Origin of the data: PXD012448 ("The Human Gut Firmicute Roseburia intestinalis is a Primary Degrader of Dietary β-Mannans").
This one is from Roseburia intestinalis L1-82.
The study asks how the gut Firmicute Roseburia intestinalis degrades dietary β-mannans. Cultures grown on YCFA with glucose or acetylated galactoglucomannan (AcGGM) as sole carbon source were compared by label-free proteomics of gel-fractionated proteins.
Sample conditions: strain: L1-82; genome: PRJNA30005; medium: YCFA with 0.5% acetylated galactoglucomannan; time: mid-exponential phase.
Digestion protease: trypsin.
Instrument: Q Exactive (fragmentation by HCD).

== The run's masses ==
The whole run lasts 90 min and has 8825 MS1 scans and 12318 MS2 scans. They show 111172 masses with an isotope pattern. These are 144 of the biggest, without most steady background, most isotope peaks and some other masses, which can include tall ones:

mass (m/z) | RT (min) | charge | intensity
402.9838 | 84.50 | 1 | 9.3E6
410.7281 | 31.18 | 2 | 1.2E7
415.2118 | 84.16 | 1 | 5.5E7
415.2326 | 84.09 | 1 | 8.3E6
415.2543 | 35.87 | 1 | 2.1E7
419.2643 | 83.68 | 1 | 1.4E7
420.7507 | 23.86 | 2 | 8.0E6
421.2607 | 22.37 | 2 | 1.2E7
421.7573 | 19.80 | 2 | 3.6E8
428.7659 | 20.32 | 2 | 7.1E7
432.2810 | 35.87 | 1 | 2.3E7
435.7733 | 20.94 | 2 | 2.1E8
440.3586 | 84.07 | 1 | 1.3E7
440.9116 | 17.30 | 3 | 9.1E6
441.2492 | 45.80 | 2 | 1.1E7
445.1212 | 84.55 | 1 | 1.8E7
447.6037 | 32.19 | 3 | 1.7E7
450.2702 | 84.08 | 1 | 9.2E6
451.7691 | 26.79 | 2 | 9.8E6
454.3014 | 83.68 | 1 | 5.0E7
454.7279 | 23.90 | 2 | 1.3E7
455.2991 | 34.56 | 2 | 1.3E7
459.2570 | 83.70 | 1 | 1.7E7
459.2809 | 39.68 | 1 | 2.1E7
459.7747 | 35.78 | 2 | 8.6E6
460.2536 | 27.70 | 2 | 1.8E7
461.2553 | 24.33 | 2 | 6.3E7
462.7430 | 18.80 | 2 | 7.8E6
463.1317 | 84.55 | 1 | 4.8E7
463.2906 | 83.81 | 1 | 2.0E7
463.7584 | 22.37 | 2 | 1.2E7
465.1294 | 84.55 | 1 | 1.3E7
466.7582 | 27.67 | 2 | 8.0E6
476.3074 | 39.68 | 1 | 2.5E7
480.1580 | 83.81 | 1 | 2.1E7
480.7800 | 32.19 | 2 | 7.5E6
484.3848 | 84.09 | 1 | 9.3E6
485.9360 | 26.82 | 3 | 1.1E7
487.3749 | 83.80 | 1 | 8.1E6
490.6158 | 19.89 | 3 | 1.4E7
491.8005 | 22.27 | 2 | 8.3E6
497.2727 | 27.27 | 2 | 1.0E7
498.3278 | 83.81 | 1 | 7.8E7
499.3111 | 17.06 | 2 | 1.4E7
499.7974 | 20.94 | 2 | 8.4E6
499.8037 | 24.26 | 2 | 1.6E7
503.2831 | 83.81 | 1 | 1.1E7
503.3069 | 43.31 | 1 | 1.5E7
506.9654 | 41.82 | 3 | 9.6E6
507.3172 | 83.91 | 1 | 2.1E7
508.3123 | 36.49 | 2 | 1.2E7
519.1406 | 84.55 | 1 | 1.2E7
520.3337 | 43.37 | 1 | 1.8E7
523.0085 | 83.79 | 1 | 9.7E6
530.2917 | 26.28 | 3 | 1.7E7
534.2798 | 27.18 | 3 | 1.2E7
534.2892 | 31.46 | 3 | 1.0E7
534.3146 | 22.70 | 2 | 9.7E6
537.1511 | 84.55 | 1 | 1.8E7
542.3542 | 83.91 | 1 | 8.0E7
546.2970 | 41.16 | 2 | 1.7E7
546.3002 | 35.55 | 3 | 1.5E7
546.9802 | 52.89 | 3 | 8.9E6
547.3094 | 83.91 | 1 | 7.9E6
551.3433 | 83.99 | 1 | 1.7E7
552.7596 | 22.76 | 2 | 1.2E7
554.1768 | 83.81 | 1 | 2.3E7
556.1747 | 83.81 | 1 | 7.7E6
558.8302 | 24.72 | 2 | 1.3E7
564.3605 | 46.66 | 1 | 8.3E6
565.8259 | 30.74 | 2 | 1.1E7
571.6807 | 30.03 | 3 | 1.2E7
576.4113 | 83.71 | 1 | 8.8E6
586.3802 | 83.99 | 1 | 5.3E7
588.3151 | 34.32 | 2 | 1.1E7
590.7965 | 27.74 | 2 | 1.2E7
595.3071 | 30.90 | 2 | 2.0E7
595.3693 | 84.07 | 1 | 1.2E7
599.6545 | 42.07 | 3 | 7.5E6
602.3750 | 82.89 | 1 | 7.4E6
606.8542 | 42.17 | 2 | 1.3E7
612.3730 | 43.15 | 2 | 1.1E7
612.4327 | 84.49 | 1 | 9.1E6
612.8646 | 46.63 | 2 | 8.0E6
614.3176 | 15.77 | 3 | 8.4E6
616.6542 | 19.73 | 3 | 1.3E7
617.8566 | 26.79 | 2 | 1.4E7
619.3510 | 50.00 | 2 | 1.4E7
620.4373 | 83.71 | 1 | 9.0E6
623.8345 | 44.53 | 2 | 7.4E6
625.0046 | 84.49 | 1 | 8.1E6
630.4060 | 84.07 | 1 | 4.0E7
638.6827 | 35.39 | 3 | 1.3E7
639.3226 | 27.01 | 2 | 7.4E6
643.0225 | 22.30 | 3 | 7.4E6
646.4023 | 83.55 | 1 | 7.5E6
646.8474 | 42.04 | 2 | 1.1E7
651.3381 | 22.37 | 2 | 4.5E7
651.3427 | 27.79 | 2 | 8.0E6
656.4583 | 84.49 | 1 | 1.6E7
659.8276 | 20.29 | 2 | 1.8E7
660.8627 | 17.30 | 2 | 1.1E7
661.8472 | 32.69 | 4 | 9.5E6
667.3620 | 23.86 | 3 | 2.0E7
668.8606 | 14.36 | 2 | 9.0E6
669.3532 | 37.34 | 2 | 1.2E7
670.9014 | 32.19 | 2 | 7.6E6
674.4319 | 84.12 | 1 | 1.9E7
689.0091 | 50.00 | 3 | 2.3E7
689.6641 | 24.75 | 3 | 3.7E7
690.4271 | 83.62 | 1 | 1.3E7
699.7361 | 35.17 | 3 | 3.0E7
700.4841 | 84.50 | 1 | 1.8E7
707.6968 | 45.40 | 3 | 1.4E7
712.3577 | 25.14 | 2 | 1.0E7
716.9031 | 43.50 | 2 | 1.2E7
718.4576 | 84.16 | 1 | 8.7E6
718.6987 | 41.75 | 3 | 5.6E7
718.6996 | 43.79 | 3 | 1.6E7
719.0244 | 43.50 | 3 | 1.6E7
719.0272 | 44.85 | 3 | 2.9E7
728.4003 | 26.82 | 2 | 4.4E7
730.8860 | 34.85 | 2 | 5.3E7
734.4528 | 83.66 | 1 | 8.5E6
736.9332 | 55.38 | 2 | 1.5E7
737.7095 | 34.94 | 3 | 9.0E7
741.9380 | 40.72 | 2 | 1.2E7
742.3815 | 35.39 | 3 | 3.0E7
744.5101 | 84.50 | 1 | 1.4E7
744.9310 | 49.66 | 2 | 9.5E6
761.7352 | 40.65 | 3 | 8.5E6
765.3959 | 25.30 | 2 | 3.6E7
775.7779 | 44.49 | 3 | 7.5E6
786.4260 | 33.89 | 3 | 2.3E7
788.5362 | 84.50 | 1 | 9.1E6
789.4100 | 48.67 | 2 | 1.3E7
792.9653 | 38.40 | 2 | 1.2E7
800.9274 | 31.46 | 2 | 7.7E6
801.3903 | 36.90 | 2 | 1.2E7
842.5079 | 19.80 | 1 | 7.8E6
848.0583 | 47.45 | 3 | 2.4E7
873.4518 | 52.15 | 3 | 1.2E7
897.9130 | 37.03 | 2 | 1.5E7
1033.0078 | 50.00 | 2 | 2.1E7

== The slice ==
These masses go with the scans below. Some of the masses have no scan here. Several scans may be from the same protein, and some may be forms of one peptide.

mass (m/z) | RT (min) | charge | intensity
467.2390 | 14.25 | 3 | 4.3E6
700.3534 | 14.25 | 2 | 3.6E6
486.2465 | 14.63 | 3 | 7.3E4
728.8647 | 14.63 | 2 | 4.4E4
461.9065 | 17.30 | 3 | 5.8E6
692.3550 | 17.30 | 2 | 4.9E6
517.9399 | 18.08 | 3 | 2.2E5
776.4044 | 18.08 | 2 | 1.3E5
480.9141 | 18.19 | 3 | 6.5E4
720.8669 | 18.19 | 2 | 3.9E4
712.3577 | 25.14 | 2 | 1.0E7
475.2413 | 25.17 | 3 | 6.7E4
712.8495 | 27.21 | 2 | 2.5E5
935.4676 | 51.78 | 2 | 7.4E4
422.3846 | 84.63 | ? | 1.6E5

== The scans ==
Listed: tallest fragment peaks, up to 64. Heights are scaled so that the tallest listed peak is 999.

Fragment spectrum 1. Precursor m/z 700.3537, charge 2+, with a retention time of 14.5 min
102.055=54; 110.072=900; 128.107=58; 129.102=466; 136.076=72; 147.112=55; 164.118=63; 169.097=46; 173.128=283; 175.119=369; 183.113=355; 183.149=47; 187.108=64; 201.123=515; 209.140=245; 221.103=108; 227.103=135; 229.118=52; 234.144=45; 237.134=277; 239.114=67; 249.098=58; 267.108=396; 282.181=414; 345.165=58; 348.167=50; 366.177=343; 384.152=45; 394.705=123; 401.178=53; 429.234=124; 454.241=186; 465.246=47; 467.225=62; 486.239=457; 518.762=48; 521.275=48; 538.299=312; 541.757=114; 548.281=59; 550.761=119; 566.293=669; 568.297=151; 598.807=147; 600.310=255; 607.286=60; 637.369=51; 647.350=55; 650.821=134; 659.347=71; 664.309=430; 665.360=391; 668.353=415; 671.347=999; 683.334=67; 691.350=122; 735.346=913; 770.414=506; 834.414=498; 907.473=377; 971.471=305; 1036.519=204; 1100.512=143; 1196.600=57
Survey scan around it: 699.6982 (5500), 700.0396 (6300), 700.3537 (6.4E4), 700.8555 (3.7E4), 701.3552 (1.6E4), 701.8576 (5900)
Potential peptides:
  VTVEHVAGGVM[Oxidation]ER, 99%
From: Membrane-associated protease 1 (RIL182_02785, C7GEE9)
Ions assigned:
102.055=54 imm. E; 110.072=900 imm. H; 128.107=58 ?; 129.102=466 ?; 136.076=72 ?; 147.112=55 ?; 164.118=63 ?; 169.097=46 ?; 173.128=283 a2; 175.119=369 y1; 183.113=355 b2-H2O; 183.149=47 ?; 187.108=64 ?; 201.123=515 b2; 209.140=245 int(HV-CO); 221.103=108 ?; 227.103=135 ?; 229.118=52 int(VE); 234.144=45 ?; 237.134=277 int(HV); 239.114=67 int(EH-CO); 249.098=58 int(EH-H2O); 267.108=396 int(EH); 282.181=414 b3-H2O; 345.165=58 ?; 348.167=50 int(VEH-H2O); 366.177=343 int(VEH); 384.152=45 ?; 394.705=123 ?; 401.178=53 ?; 429.234=124 b4; 454.241=186 y9-CH4SO^2; 465.246=47 int(VEHV); 467.225=62 int(TVEH); 486.239=457 y9^2; 518.762=48 y10-CH4SO^2; 521.275=48 ?; 538.299=312 a5; 541.757=114 y10-H2O^2; 548.281=59 b5-H2O; 550.761=119 y10^2; 566.293=669 b5; 568.297=151 ?; 598.807=147 ?; 600.310=255 y6-CH4SO; 607.286=60 y5; 637.369=51 a6; 647.350=55 b6-H2O; 650.821=134 y12^2; 659.347=71 ?; 664.309=430 y6; 665.360=391 b6; 668.353=415 precursor-CH4SO^2; 671.347=999 y7-CH4SO; 683.334=67 ?; 691.350=122 precursor-H2O^2; 735.346=913 y7; 770.414=506 y8-CH4SO; 834.414=498 y8; 907.473=377 y9-CH4SO; 971.471=305 y9; 1036.519=204 y10-CH4SO; 1100.512=143 y10; 1196.600=57 ?

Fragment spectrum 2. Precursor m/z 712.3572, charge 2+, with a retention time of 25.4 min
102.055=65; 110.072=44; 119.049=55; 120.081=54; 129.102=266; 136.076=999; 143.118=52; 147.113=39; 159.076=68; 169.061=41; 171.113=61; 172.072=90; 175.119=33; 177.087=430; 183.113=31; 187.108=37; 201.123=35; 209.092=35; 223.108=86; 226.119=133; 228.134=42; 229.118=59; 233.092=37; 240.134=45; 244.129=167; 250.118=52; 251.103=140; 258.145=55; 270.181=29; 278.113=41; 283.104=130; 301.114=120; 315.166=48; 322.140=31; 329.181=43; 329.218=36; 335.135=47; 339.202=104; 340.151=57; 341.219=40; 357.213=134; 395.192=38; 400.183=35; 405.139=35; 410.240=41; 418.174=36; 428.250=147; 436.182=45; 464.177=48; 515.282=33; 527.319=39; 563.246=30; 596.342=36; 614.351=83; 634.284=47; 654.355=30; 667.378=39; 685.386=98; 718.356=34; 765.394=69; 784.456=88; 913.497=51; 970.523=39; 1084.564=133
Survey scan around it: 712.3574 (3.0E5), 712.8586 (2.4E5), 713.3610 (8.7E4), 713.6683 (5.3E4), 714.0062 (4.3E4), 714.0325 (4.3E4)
Potential peptides:
  DKIASVAVEGNYSA, 99%
From: Membrane-associated protease 1 (RIL182_02785, C7GEE9)
Ions assigned:
102.055=65 imm. E; 110.072=44 ?; 119.049=55 ?; 120.081=54 ?; 129.102=266 ?; 136.076=999 imm. Y; 143.118=52 int(VA-CO); 147.113=39 ?; 159.076=68 y2-H2O; 169.061=41 ?; 171.113=61 int(VA); 172.072=90 int(GN); 175.119=33 ?; 177.087=430 y2; 183.113=31 ?; 187.108=37 int(SV); 201.123=35 int(VE-CO); 209.092=35 ?; 223.108=86 int(YS-CO); 226.119=133 b2-H2O; 228.134=42 ?; 229.118=59 int(VE); 233.092=37 int(YS-H2O); 240.134=45 int(ASV-H2O); 244.129=167 b2; 250.118=52 int(NY-CO); 251.103=140 int(YS); 258.145=55 int(ASV); 270.181=29 int(VAV); 278.113=41 int(NY); 283.104=130 int(EGN-H2O); 301.114=120 int(EGN); 315.166=48 ?; 322.140=31 y3-H2O; 329.181=43 int(ASVA); 329.218=36 a3; 335.135=47 int(GNY); 339.202=104 b3-H2O; 340.151=57 y3; 341.219=40 ?; 357.213=134 b3; 395.192=38 ?; 400.183=35 int(VEGN); 405.139=35 ?; 410.240=41 b4-H2O; 418.174=36 ?; 428.250=147 b4; 436.182=45 y4-H2O; 464.177=48 int(EGNY); 515.282=33 b5; 527.319=39 ?; 563.246=30 ?; 596.342=36 b6-H2O; 614.351=83 b6; 634.284=47 ?; 654.355=30 ?; 667.378=39 b7-H2O; 685.386=98 b7; 718.356=34 ?; 765.394=69 ?; 784.456=88 b8; 913.497=51 b9; 970.523=39 b10; 1084.564=133 b11

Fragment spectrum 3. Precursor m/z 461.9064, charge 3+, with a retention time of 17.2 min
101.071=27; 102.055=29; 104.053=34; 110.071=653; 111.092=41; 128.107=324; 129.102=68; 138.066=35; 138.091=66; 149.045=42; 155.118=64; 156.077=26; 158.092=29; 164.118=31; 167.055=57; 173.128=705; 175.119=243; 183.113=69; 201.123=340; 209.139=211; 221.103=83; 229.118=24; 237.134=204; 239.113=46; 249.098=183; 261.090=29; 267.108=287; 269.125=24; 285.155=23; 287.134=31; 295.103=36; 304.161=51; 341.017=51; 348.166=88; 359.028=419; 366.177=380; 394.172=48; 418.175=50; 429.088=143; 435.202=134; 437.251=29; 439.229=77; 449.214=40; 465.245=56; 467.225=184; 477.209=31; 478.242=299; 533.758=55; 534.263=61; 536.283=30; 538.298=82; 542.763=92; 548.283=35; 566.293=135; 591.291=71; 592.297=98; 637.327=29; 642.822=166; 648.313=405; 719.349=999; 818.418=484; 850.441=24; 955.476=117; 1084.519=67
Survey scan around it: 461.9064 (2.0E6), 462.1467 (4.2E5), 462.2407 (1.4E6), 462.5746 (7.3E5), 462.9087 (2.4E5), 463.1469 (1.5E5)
Relative to scan 1, this peptide measures about 16.00 Da lighter. Recurring here: scan 1's b2, b5 and y1. Moved by the same mass: scan 1's y5 to 591.291, y6 to 648.313, y7 to 719.349, y8 to 818.418, y9 to 955.476.
Potential peptides:
  VTVEHVAGGVMER, 99%
From: Membrane-associated protease 1 (RIL182_02785, C7GEE9)
Ions assigned:
101.071=27 ?; 102.055=29 imm. E; 104.053=34 imm. M; 110.071=653 imm. H; 111.092=41 ?; 128.107=324 ?; 129.102=68 ?; 138.066=35 ?; 138.091=66 ?; 149.045=42 ?; 155.118=64 ?; 156.077=26 ?; 158.092=29 y1-NH3; 164.118=31 ?; 167.055=57 ?; 173.128=705 a2; 175.119=243 y1; 183.113=69 b2-H2O; 201.123=340 b2; 209.139=211 int(HV-CO); 221.103=83 ?; 229.118=24 int(VE); 237.134=204 int(HV); 239.113=46 int(EH-CO); 249.098=183 int(EH-H2O); 261.090=29 int(ME); 267.108=287 int(EH); 269.125=24 ?; 285.155=23 int(VAGG); 287.134=31 y2-NH3; 295.103=36 ?; 304.161=51 y2; 341.017=51 ?; 348.166=88 int(VEH-H2O); 359.028=419 ?; 366.177=380 int(VEH); 394.172=48 ?; 418.175=50 y3-NH3; 429.088=143 ?; 435.202=134 y3; 437.251=29 ?; 439.229=77 ?; 449.214=40 ?; 465.245=56 int(VEHV); 467.225=184 int(TVEH); 477.209=31 ?; 478.242=299 y9^2; 533.758=55 y10-H2O^2; 534.263=61 y10-H2O^2 13C; 536.283=30 ?; 538.298=82 a5; 542.763=92 y10^2; 548.283=35 b5-H2O; 566.293=135 b5; 591.291=71 y5; 592.297=98 y11^2; 637.327=29 ?; 642.822=166 y12^2; 648.313=405 y6; 719.349=999 y7; 818.418=484 y8; 850.441=24 b9; 955.476=117 y9; 1084.519=67 y10

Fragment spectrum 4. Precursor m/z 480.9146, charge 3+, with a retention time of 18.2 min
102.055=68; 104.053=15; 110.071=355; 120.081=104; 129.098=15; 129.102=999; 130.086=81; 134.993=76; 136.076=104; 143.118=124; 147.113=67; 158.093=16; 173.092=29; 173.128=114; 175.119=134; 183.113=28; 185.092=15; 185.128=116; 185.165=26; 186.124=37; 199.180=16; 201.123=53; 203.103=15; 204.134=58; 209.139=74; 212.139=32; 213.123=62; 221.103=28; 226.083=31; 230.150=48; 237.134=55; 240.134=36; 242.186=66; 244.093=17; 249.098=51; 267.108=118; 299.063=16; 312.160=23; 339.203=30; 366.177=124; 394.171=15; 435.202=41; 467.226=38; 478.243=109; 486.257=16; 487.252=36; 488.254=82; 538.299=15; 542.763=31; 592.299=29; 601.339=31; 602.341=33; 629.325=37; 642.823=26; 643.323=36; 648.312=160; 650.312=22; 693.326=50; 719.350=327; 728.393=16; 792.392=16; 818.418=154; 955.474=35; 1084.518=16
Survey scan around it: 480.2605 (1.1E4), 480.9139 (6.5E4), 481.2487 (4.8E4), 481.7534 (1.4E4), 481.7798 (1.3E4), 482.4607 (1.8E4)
Against scan 3, this peptide measures about 57.02 Da heavier. The peaks in common include scan 3's y7, y8, y9, y9^2, y10, y10^2, y11^2 and y12^2.
Potential peptides:
  [Carbamidomethyl]-VTVEHVAGGVMER, 85%
  none of these, 15%
From: Membrane-associated protease 1 (RIL182_02785, C7GEE9)
Ions assigned:
102.055=68 imm. E; 104.053=15 imm. M; 110.071=355 imm. H; 120.081=104 ?; 129.098=15 ?; 129.102=999 a1; 130.086=81 ?; 134.993=76 ?; 136.076=104 ?; 143.118=124 ?; 147.113=67 ?; 158.093=16 y1-NH3; 173.092=29 ?; 173.128=114 int(TV-CO); 175.119=134 y1; 183.113=28 int(TV-H2O); 185.092=15 ?; 185.128=116 ?; 185.165=26 ?; 186.124=37 ?; 199.180=16 ?; 201.123=53 int(TV); 203.103=15 ?; 204.134=58 ?; 209.139=74 int(HV-CO); 212.139=32 ?; 213.123=62 ?; 221.103=28 ?; 226.083=31 ?; 230.150=48 a2; 237.134=55 int(HV); 240.134=36 b2-H2O; 242.186=66 ?; 244.093=17 ?; 249.098=51 int(EH-H2O); 267.108=118 int(EH); 299.063=16 ?; 312.160=23 b5^2; 339.203=30 b3-H2O; 366.177=124 int(VEH); 394.171=15 ?; 435.202=41 y3; 467.226=38 int(TVEH); 478.243=109 y9^2; 486.257=16 b4; 487.252=36 ?; 488.254=82 ?; 538.299=15 ?; 542.763=31 y10^2; 592.299=29 y11^2; 601.339=31 ?; 602.341=33 ?; 629.325=37 ?; 642.823=26 y12^2; 643.323=36 y12^2 13C; 648.312=160 y6; 650.312=22 ?; 693.326=50 ?; 719.350=327 y7; 728.393=16 ?; 792.392=16 ?; 818.418=154 y8; 955.474=35 y9; 1084.518=16 y10

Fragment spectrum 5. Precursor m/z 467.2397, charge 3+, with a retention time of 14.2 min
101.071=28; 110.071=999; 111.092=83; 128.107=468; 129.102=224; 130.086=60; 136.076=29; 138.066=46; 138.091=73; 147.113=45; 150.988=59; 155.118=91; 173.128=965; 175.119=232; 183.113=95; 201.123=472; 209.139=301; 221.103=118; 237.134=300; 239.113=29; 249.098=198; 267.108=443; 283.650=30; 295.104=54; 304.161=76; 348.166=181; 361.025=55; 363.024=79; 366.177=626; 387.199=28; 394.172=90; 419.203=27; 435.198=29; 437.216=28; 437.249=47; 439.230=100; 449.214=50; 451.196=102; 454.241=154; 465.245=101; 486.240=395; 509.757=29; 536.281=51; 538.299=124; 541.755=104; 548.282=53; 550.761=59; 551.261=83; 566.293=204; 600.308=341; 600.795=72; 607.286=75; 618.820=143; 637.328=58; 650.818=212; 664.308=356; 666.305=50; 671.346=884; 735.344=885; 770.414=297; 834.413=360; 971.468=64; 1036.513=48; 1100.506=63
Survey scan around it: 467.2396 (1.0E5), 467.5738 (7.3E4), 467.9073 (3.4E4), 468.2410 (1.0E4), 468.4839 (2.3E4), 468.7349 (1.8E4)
The same neutral mass as scan 1, in a different charge state and at about the same time. The peaks in common include scan 1's y6, y7, y8, y9, y9^2, y10, y10^2 and y12^2.
Potential peptides:
  VTVEHVAGGVM[Oxidation]ER, 99%
From: Membrane-associated protease 1 (RIL182_02785, C7GEE9)
Ions assigned:
101.071=28 ?; 110.071=999 imm. H; 111.092=83 ?; 128.107=468 ?; 129.102=224 ?; 130.086=60 ?; 136.076=29 ?; 138.066=46 ?; 138.091=73 ?; 147.113=45 ?; 150.988=59 ?; 155.118=91 ?; 173.128=965 a2; 175.119=232 y1; 183.113=95 b2-H2O; 201.123=472 b2; 209.139=301 int(HV-CO); 221.103=118 ?; 237.134=300 int(HV); 239.113=29 int(EH-CO); 249.098=198 int(EH-H2O); 267.108=443 int(EH); 283.650=30 b5^2; 295.104=54 ?; 304.161=76 y2; 348.166=181 int(VEH-H2O); 361.025=55 ?; 363.024=79 ?; 366.177=626 int(VEH); 387.199=28 y3-CH4SO; 394.172=90 ?; 419.203=27 ?; 435.198=29 ?; 437.216=28 int(EHVA); 437.249=47 ?; 439.230=100 ?; 449.214=50 ?; 451.196=102 y3; 454.241=154 y9-CH4SO^2; 465.245=101 int(VEHV); 486.240=395 y9^2; 509.757=29 ?; 536.281=51 ?; 538.299=124 a5; 541.755=104 y10-H2O^2; 548.282=53 b5-H2O; 550.761=59 y10^2; 551.261=83 ?; 566.293=204 b5; 600.308=341 y6-CH4SO; 600.795=72 ?; 607.286=75 y5; 618.820=143 y12-CH4SO^2; 637.328=58 ?; 650.818=212 y12^2; 664.308=356 y6; 666.305=50 ?; 671.346=884 y7-CH4SO; 735.344=885 y7; 770.414=297 y8-CH4SO; 834.413=360 y8; 971.468=64 y9; 1036.513=48 y10-CH4SO; 1100.506=63 y10

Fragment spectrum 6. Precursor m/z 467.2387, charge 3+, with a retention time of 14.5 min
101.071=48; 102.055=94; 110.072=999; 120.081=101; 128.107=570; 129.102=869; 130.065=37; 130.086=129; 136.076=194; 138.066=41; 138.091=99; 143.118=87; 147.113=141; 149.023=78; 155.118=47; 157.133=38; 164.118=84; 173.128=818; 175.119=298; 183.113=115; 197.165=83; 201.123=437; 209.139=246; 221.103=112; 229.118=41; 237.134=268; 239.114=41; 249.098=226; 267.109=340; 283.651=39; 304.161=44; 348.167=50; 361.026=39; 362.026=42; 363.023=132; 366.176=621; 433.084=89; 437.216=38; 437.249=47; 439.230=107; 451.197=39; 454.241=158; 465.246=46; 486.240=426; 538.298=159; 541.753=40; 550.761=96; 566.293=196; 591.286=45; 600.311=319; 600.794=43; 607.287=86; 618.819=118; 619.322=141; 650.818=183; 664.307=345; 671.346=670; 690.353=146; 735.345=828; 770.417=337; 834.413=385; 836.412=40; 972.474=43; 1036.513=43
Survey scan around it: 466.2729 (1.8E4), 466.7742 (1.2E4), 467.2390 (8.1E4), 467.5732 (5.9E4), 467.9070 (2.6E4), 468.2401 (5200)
The same neutral mass as scan 1, in a different charge state and at about the same time. Recurring here: that scan's y1, y5, y6, y7, y8, y9^2, y10^2 and y12^2.
Potential peptides:
  VTVEHVAGGVM[Oxidation]ER, 99%
From: Membrane-associated protease 1 (RIL182_02785, C7GEE9)
Ions assigned:
101.071=48 ?; 102.055=94 imm. E; 110.072=999 imm. H; 120.081=101 ?; 128.107=570 ?; 129.102=869 ?; 130.065=37 ?; 130.086=129 ?; 136.076=194 ?; 138.066=41 ?; 138.091=99 ?; 143.118=87 ?; 147.113=141 ?; 149.023=78 ?; 155.118=47 ?; 157.133=38 ?; 164.118=84 ?; 173.128=818 a2; 175.119=298 y1; 183.113=115 b2-H2O; 197.165=83 ?; 201.123=437 b2; 209.139=246 int(HV-CO); 221.103=112 ?; 229.118=41 int(VE); 237.134=268 int(HV); 239.114=41 int(EH-CO); 249.098=226 int(EH-H2O); 267.109=340 int(EH); 283.651=39 b5^2; 304.161=44 y2; 348.167=50 int(VEH-H2O); 361.026=39 ?; 362.026=42 ?; 363.023=132 ?; 366.176=621 int(VEH); 433.084=89 ?; 437.216=38 int(EHVA); 437.249=47 ?; 439.230=107 ?; 451.197=39 y3; 454.241=158 y9-CH4SO^2; 465.246=46 int(VEHV); 486.240=426 y9^2; 538.298=159 a5; 541.753=40 y10-H2O^2; 550.761=96 y10^2; 566.293=196 b5; 591.286=45 y11-H2O^2; 600.311=319 y6-CH4SO; 600.794=43 ?; 607.287=86 y5; 618.819=118 y12-CH4SO^2; 619.322=141 y12-CH4SO^2 13C; 650.818=183 y12^2; 664.307=345 y6; 671.346=670 y7-CH4SO; 690.353=146 ?; 735.345=828 y7; 770.417=337 y8-CH4SO; 834.413=385 y8; 836.412=40 ?; 972.474=43 ?; 1036.513=43 y10-CH4SO

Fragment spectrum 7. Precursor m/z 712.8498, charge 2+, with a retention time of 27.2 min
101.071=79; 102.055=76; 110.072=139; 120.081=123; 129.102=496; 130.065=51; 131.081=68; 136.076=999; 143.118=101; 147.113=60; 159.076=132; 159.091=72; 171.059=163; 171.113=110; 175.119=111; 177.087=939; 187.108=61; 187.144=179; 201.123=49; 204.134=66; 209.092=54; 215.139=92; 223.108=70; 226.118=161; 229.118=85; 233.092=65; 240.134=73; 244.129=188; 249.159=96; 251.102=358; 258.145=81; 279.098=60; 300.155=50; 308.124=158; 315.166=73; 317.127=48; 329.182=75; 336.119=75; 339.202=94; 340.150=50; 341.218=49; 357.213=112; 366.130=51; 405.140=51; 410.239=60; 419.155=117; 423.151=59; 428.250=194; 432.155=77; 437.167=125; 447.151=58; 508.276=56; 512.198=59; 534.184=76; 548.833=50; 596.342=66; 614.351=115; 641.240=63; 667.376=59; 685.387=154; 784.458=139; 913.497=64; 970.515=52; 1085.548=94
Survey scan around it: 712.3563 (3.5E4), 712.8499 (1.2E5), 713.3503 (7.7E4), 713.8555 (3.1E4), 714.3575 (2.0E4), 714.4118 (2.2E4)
Compared with scan 2, the neutral mass is about 0.99 Da heavier. Shared peaks include scan 2's b4, b6, b7, b8, b9, b10, y2 and y3. Moved by the same mass: that scan's b11 to 1085.548.
Potential peptides:
  DKIASVAVEGN[Deamidated]YSA, 99%
From: Membrane-associated protease 1 (RIL182_02785, C7GEE9)
Ions assigned:
101.071=79 ?; 102.055=76 imm. E; 110.072=139 ?; 120.081=123 ?; 129.102=496 ?; 130.065=51 ?; 131.081=68 ?; 136.076=999 imm. Y; 143.118=101 int(VA-CO); 147.113=60 ?; 159.076=132 y2-H2O; 159.091=72 ?; 171.059=163 ?; 171.113=110 int(VA); 175.119=111 ?; 177.087=939 y2; 187.108=61 int(SV); 187.144=179 ?; 201.123=49 int(VE-CO); 204.134=66 ?; 209.092=54 ?; 215.139=92 ?; 223.108=70 int(YS-CO); 226.118=161 b2-H2O; 229.118=85 int(VE); 233.092=65 int(YS-H2O); 240.134=73 int(ASV-H2O); 244.129=188 b2; 249.159=96 ?; 251.102=358 int(YS); 258.145=81 int(ASV); 279.098=60 int(N[Deamidated]Y); 300.155=50 int(AVE); 308.124=158 ?; 315.166=73 ?; 317.127=48 ?; 329.182=75 int(ASVA); 336.119=75 int(GN[Deamidated]Y); 339.202=94 b3-H2O; 340.150=50 y3; 341.218=49 ?; 357.213=112 b3; 366.130=51 int(N[Deamidated]YS); 405.140=51 ?; 410.239=60 b4-H2O; 419.155=117 ?; 423.151=59 int(GN[Deamidated]YS); 428.250=194 b4; 432.155=77 ?; 437.167=125 y4-H2O; 447.151=58 ?; 508.276=56 ?; 512.198=59 y5; 534.184=76 ?; 548.833=50 ?; 596.342=66 b6-H2O; 614.351=115 b6; 641.240=63 y6; 667.376=59 b7-H2O; 685.387=154 b7; 784.458=139 b8; 913.497=64 b9; 970.515=52 b10; 1085.548=94 b11

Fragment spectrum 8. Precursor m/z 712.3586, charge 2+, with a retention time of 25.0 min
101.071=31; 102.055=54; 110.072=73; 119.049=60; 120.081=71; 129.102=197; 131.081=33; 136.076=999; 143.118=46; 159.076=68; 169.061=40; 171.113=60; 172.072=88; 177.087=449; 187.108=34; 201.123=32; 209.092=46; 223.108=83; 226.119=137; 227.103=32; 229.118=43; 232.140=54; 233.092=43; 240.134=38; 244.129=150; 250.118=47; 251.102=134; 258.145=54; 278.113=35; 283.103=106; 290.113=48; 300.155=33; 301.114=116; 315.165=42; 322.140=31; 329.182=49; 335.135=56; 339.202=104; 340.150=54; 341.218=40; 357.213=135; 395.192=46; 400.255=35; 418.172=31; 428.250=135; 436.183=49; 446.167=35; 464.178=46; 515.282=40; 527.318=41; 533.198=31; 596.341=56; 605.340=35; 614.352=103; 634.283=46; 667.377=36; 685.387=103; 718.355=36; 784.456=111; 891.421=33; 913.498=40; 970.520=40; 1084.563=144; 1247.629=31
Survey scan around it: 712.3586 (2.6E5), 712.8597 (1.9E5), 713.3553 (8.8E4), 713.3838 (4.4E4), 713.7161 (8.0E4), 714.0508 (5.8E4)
Same precursor as scan 2 and at about the same time. The peaks in common include scan 2's b6, b7, b8, b9, b10, b11, y2 and y3.
Potential peptides:
  DKIASVAVEGNYSA, 99%
From: Membrane-associated protease 1 (RIL182_02785, C7GEE9)
Ions assigned:
101.071=31 ?; 102.055=54 imm. E; 110.072=73 ?; 119.049=60 ?; 120.081=71 ?; 129.102=197 ?; 131.081=33 ?; 136.076=999 imm. Y; 143.118=46 int(VA-CO); 159.076=68 y2-H2O; 169.061=40 ?; 171.113=60 int(VA); 172.072=88 int(GN); 177.087=449 y2; 187.108=34 int(SV); 201.123=32 int(VE-CO); 209.092=46 ?; 223.108=83 int(YS-CO); 226.119=137 b2-H2O; 227.103=32 b2-NH3; 229.118=43 int(VE); 232.140=54 ?; 233.092=43 int(YS-H2O); 240.134=38 int(ASV-H2O); 244.129=150 b2; 250.118=47 int(NY-CO); 251.102=134 int(YS); 258.145=54 int(ASV); 278.113=35 int(NY); 283.103=106 int(EGN-H2O); 290.113=48 ?; 300.155=33 int(AVE); 301.114=116 int(EGN); 315.165=42 ?; 322.140=31 y3-H2O; 329.182=49 int(ASVA); 335.135=56 int(GNY); 339.202=104 b3-H2O; 340.150=54 y3; 341.218=40 ?; 357.213=135 b3; 395.192=46 ?; 400.255=35 a4; 418.172=31 ?; 428.250=135 b4; 436.183=49 y4-H2O; 446.167=35 ?; 464.178=46 int(EGNY); 515.282=40 b5; 527.318=41 ?; 533.198=31 ?; 596.341=56 b6-H2O; 605.340=35 ?; 614.352=103 b6; 634.283=46 ?; 667.377=36 b7-H2O; 685.387=103 b7; 718.355=36 ?; 784.456=111 b8; 891.421=33 y9-H2O; 913.498=40 b9; 970.520=40 b10; 1084.563=144 b11; 1247.629=31 b12

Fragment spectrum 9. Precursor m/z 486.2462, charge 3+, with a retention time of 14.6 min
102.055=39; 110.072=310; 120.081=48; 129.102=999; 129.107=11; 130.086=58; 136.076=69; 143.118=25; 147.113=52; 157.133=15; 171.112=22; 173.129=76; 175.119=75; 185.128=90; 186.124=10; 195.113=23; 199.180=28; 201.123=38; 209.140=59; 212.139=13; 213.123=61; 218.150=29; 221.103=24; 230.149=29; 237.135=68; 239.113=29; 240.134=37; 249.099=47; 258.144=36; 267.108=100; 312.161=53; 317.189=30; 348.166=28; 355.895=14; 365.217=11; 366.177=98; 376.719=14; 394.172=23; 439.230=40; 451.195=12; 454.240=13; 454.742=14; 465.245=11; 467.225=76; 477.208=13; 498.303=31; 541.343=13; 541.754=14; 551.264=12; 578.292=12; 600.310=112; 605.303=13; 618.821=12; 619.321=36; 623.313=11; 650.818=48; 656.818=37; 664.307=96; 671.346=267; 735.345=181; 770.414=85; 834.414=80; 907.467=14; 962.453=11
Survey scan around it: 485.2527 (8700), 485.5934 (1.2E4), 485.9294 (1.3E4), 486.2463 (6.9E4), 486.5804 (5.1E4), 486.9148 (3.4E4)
Relative to scan 5, this peptide measures about 57.02 Da heavier. The peaks in common include scan 5's y1, y3, y6, y7, y8 and y12^2. Moved by the same mass, divided by the ion's charge: scan 5's b2 to 258.144, b5 to 623.313, b5^2 to 312.161.
Potential peptides:
  [Carbamidomethyl]-VTVEHVAGGVM[Oxidation]ER, 90%
From: Membrane-associated protease 1 (RIL182_02785, C7GEE9)
Ions assigned:
102.055=39 imm. E; 110.072=310 imm. H; 120.081=48 ?; 129.102=999 a1; 129.107=11 ?; 130.086=58 ?; 136.076=69 ?; 143.118=25 int(VA-CO); 147.113=52 ?; 157.133=15 ?; 171.112=22 int(VA); 173.129=76 int(TV-CO); 175.119=75 y1; 185.128=90 ?; 186.124=10 ?; 195.113=23 ?; 199.180=28 ?; 201.123=38 int(TV); 209.140=59 int(HV-CO); 212.139=13 ?; 213.123=61 ?; 218.150=29 ?; 221.103=24 ?; 230.149=29 a2; 237.135=68 int(HV); 239.113=29 int(EH-CO); 240.134=37 b2-H2O; 249.099=47 int(EH-H2O); 258.144=36 b2; 267.108=100 int(EH); 312.161=53 b5^2; 317.189=30 ?; 348.166=28 int(VEH-H2O); 355.895=14 ?; 365.217=11 ?; 366.177=98 int(VEH); 376.719=14 ?; 394.172=23 ?; 439.230=40 ?; 451.195=12 y3; 454.240=13 ?; 454.742=14 ?; 465.245=11 int(VEHV); 467.225=76 int(TVEH); 477.208=13 ?; 498.303=31 ?; 541.343=13 ?; 541.754=14 y10-H2O^2; 551.264=12 ?; 578.292=12 ?; 600.310=112 y6-CH4SO; 605.303=13 b5-H2O; 618.821=12 y12-CH4SO^2; 619.321=36 ?; 623.313=11 b5; 650.818=48 y12^2; 656.818=37 ?; 664.307=96 y6; 671.346=267 y7-CH4SO; 735.345=181 y7; 770.414=85 y8-CH4SO; 834.414=80 y8; 907.467=14 b9; 962.453=11 ?

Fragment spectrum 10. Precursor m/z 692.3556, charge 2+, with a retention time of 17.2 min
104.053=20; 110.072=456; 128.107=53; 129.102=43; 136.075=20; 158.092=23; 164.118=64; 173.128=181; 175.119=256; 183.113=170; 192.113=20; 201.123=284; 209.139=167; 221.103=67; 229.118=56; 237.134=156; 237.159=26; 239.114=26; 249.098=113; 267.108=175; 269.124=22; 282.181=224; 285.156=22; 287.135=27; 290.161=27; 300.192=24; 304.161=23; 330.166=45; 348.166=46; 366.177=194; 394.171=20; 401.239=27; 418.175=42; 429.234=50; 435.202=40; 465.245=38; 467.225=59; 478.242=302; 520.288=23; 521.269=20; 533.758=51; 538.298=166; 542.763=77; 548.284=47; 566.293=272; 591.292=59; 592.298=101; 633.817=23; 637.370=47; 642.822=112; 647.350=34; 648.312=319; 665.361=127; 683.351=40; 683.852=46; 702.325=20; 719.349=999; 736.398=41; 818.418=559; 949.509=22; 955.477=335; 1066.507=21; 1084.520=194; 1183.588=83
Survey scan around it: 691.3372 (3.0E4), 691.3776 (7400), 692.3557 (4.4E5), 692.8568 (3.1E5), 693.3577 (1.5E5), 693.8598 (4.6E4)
The same neutral mass as scan 3, at another charge and at about the same time. Recurring here: scan 3's y7, y8, y9, y9^2, y10, y10^2, y11^2 and y12^2.
Potential peptides:
  VTVEHVAGGVMER, 99%
From: Membrane-associated protease 1 (RIL182_02785, C7GEE9)
Ions assigned:
104.053=20 imm. M; 110.072=456 imm. H; 128.107=53 ?; 129.102=43 ?; 136.075=20 ?; 158.092=23 y1-NH3; 164.118=64 ?; 173.128=181 a2; 175.119=256 y1; 183.113=170 b2-H2O; 192.113=20 ?; 201.123=284 b2; 209.139=167 int(HV-CO); 221.103=67 ?; 229.118=56 int(VE); 237.134=156 int(HV); 237.159=26 ?; 239.114=26 int(EH-CO); 249.098=113 int(EH-H2O); 267.108=175 int(EH); 269.124=22 ?; 282.181=224 b3-H2O; 285.156=22 int(VAGG); 287.135=27 y2-NH3; 290.161=27 ?; 300.192=24 b3; 304.161=23 y2; 330.166=45 int(TVE); 348.166=46 int(VEH-H2O); 366.177=194 int(VEH); 394.171=20 ?; 401.239=27 a4; 418.175=42 y3-NH3; 429.234=50 b4; 435.202=40 y3; 465.245=38 int(VEHV); 467.225=59 int(TVEH); 478.242=302 y9^2; 520.288=23 ?; 521.269=20 ?; 533.758=51 y10-H2O^2; 538.298=166 a5; 542.763=77 y10^2; 548.284=47 b5-H2O; 566.293=272 b5; 591.292=59 y5; 592.298=101 y11^2; 633.817=23 y12-H2O^2; 637.370=47 a6; 642.822=112 y12^2; 647.350=34 b6-H2O; 648.312=319 y6; 665.361=127 b6; 683.351=40 precursor-H2O^2; 683.852=46 precursor-H2O^2 13C; 702.325=20 y7-NH3; 719.349=999 y7; 736.398=41 b7; 818.418=559 y8; 949.509=22 b10; 955.477=335 y9; 1066.507=21 y10-H2O; 1084.520=194 y10; 1183.588=83 y11

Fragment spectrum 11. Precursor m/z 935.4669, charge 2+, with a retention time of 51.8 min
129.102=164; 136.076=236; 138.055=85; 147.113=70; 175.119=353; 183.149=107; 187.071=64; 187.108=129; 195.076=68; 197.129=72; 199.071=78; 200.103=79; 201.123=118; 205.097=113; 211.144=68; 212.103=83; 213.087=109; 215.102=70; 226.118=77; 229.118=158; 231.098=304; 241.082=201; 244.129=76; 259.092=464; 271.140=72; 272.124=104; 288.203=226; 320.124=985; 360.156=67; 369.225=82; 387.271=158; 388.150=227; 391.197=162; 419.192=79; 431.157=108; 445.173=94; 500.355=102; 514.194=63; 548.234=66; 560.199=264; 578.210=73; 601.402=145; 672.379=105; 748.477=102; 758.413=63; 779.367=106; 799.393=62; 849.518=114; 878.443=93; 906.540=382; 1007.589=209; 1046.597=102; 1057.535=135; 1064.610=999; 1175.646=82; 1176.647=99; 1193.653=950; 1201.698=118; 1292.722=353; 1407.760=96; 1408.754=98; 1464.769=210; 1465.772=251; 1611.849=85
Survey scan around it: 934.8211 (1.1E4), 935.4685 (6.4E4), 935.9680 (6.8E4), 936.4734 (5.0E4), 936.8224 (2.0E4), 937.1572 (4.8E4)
Potential peptides:
  EEFGDVEGTGTFTLVLR, 99%
From: Membrane-associated protease 1 (RIL182_02785, C7GEE9)
Ions assigned:
129.102=164 ?; 136.076=236 ?; 138.055=85 ?; 147.113=70 ?; 175.119=353 y1; 183.149=107 ?; 187.071=64 int(EG); 187.108=129 int(DV-CO); 195.076=68 ?; 197.129=72 ?; 199.071=78 ?; 200.103=79 ?; 201.123=118 int(VE-CO); 205.097=113 int(FG); 211.144=68 ?; 212.103=83 ?; 213.087=109 ?; 215.102=70 int(DV); 226.118=77 ?; 229.118=158 int(VE); 231.098=304 a2; 241.082=201 b2-H2O; 244.129=76 ?; 259.092=464 b2; 271.140=72 ?; 272.124=104 int(GDV); 288.203=226 y2; 320.124=985 int(FGD); 360.156=67 ?; 369.225=82 ?; 387.271=158 y3; 388.150=227 b3-H2O; 391.197=162 ?; 419.192=79 int(FGDV); 431.157=108 ?; 445.173=94 b4-H2O; 500.355=102 y4; 514.194=63 ?; 548.234=66 ?; 560.199=264 b5-H2O; 578.210=73 b5; 601.402=145 y5; 672.379=105 ?; 748.477=102 y6; 758.413=63 ?; 779.367=106 ?; 799.393=62 ?; 849.518=114 y7; 878.443=93 ?; 906.540=382 y8; 1007.589=209 y9; 1046.597=102 y10-H2O; 1057.535=135 ?; 1064.610=999 y10; 1175.646=82 y11-H2O; 1176.647=99 y11-H2O 13C; 1193.653=950 y11; 1201.698=118 ?; 1292.722=353 y12; 1407.760=96 y13; 1408.754=98 y13 13C; 1464.769=210 y14; 1465.772=251 y14 13C; 1611.849=85 y15

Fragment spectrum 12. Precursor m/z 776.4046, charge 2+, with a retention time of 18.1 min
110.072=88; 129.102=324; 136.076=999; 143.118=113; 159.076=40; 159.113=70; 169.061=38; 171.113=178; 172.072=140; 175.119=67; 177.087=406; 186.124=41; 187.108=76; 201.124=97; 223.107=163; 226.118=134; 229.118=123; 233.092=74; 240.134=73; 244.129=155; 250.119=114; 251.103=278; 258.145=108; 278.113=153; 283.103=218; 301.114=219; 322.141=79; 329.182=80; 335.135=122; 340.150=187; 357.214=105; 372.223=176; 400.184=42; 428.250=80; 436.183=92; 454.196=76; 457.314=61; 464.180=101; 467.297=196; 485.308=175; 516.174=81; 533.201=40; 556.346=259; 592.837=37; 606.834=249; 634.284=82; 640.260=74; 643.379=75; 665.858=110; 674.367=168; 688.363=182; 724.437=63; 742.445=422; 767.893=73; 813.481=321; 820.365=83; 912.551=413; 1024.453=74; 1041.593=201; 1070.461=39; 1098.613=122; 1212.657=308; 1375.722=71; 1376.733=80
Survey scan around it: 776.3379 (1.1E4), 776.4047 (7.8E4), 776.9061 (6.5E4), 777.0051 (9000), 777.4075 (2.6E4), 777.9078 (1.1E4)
Relative to scan 8, this peptide measures about 128.09 Da heavier. The peaks in common include scan 8's y2 and y3. Moved by the same mass: that scan's b2 to 372.223 (b3 here), b3 to 485.308 (b4 here), b4 to 556.346 (b5 here), b5 to 643.379 (b6 here), b6 to 742.445 (b7 here).
Potential peptides:
  KDKIASVAVEGNYSA, 99%
From: Membrane-associated protease 1 (RIL182_02785, C7GEE9)
Ions assigned:
110.072=88 ?; 129.102=324 ?; 136.076=999 imm. Y; 143.118=113 int(VA-CO); 159.076=40 y2-H2O; 159.113=70 int(SV-CO); 169.061=38 ?; 171.113=178 int(VA); 172.072=140 int(GN); 175.119=67 ?; 177.087=406 y2; 186.124=41 ?; 187.108=76 int(SV); 201.124=97 int(VE-CO); 223.107=163 int(YS-CO); 226.118=134 b2-H2O; 229.118=123 int(VE); 233.092=74 int(YS-H2O); 240.134=73 int(ASV-H2O); 244.129=155 b2; 250.119=114 int(NY-CO); 251.103=278 int(YS); 258.145=108 int(ASV); 278.113=153 int(NY); 283.103=218 int(EGN-H2O); 301.114=219 int(EGN); 322.141=79 y3-H2O; 329.182=80 int(ASVA); 335.135=122 int(GNY); 340.150=187 y3; 357.214=105 int(DKI); 372.223=176 b3; 400.184=42 int(VEGN); 428.250=80 int(DKIA); 436.183=92 y4-H2O; 454.196=76 y4; 457.314=61 a4; 464.180=101 int(EGNY); 467.297=196 b4-H2O; 485.308=175 b4; 516.174=81 ?; 533.201=40 ?; 556.346=259 b5; 592.837=37 ?; 606.834=249 b12^2; 634.284=82 ?; 640.260=74 y6; 643.379=75 b6; 665.858=110 ?; 674.367=168 ?; 688.363=182 b13^2; 724.437=63 b7-H2O; 742.445=422 b7; 767.893=73 precursor-NH3^2; 813.481=321 b8; 820.365=83 ?; 912.551=413 b9; 1024.453=74 ?; 1041.593=201 b10; 1070.461=39 ?; 1098.613=122 b11; 1212.657=308 b12; 1375.722=71 b13; 1376.733=80 b13 13C

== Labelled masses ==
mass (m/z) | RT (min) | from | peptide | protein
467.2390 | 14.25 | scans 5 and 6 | VTVEHVAGGVM[Oxidation]ER | Membrane-associated protease 1 (C7GEE9)
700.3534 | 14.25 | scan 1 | VTVEHVAGGVM[Oxidation]ER | Membrane-associated protease 1 (C7GEE9)
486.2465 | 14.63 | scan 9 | [Carbamidomethyl]-VTVEHVAGGVM[Oxidation]ER | Membrane-associated protease 1 (C7GEE9)
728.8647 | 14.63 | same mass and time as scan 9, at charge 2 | [Carbamidomethyl]-VTVEHVAGGVM[Oxidation]ER | Membrane-associated protease 1 (C7GEE9)
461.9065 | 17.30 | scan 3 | VTVEHVAGGVMER | Membrane-associated protease 1 (C7GEE9)
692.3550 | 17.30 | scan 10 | VTVEHVAGGVMER | Membrane-associated protease 1 (C7GEE9)
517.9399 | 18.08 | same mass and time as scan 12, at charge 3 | KDKIASVAVEGNYSA | Membrane-associated protease 1 (C7GEE9)
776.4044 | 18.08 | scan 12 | KDKIASVAVEGNYSA | Membrane-associated protease 1 (C7GEE9)
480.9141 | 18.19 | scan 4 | [Carbamidomethyl]-VTVEHVAGGVMER | Membrane-associated protease 1 (C7GEE9)
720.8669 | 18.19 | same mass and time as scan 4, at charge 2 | [Carbamidomethyl]-VTVEHVAGGVMER | Membrane-associated protease 1 (C7GEE9)
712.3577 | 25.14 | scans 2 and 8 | DKIASVAVEGNYSA | Membrane-associated protease 1 (C7GEE9)
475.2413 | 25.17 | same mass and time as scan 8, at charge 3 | DKIASVAVEGNYSA | Membrane-associated protease 1 (C7GEE9)
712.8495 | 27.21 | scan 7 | DKIASVAVEGN[Deamidated]YSA | Membrane-associated protease 1 (C7GEE9)
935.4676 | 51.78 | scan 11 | EEFGDVEGTGTFTLVLR | Membrane-associated protease 1 (C7GEE9)
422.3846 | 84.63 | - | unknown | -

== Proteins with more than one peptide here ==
- Scans 1, 2, 3, 4, 5, 6, 7, 8, 9, 10, 11 and 12: 4 peptides of Membrane-associated protease 1 (RIL182_02785, C7GEE9). These scans cover residues 82-94, 108-124 and 127-141 of its 141 residues.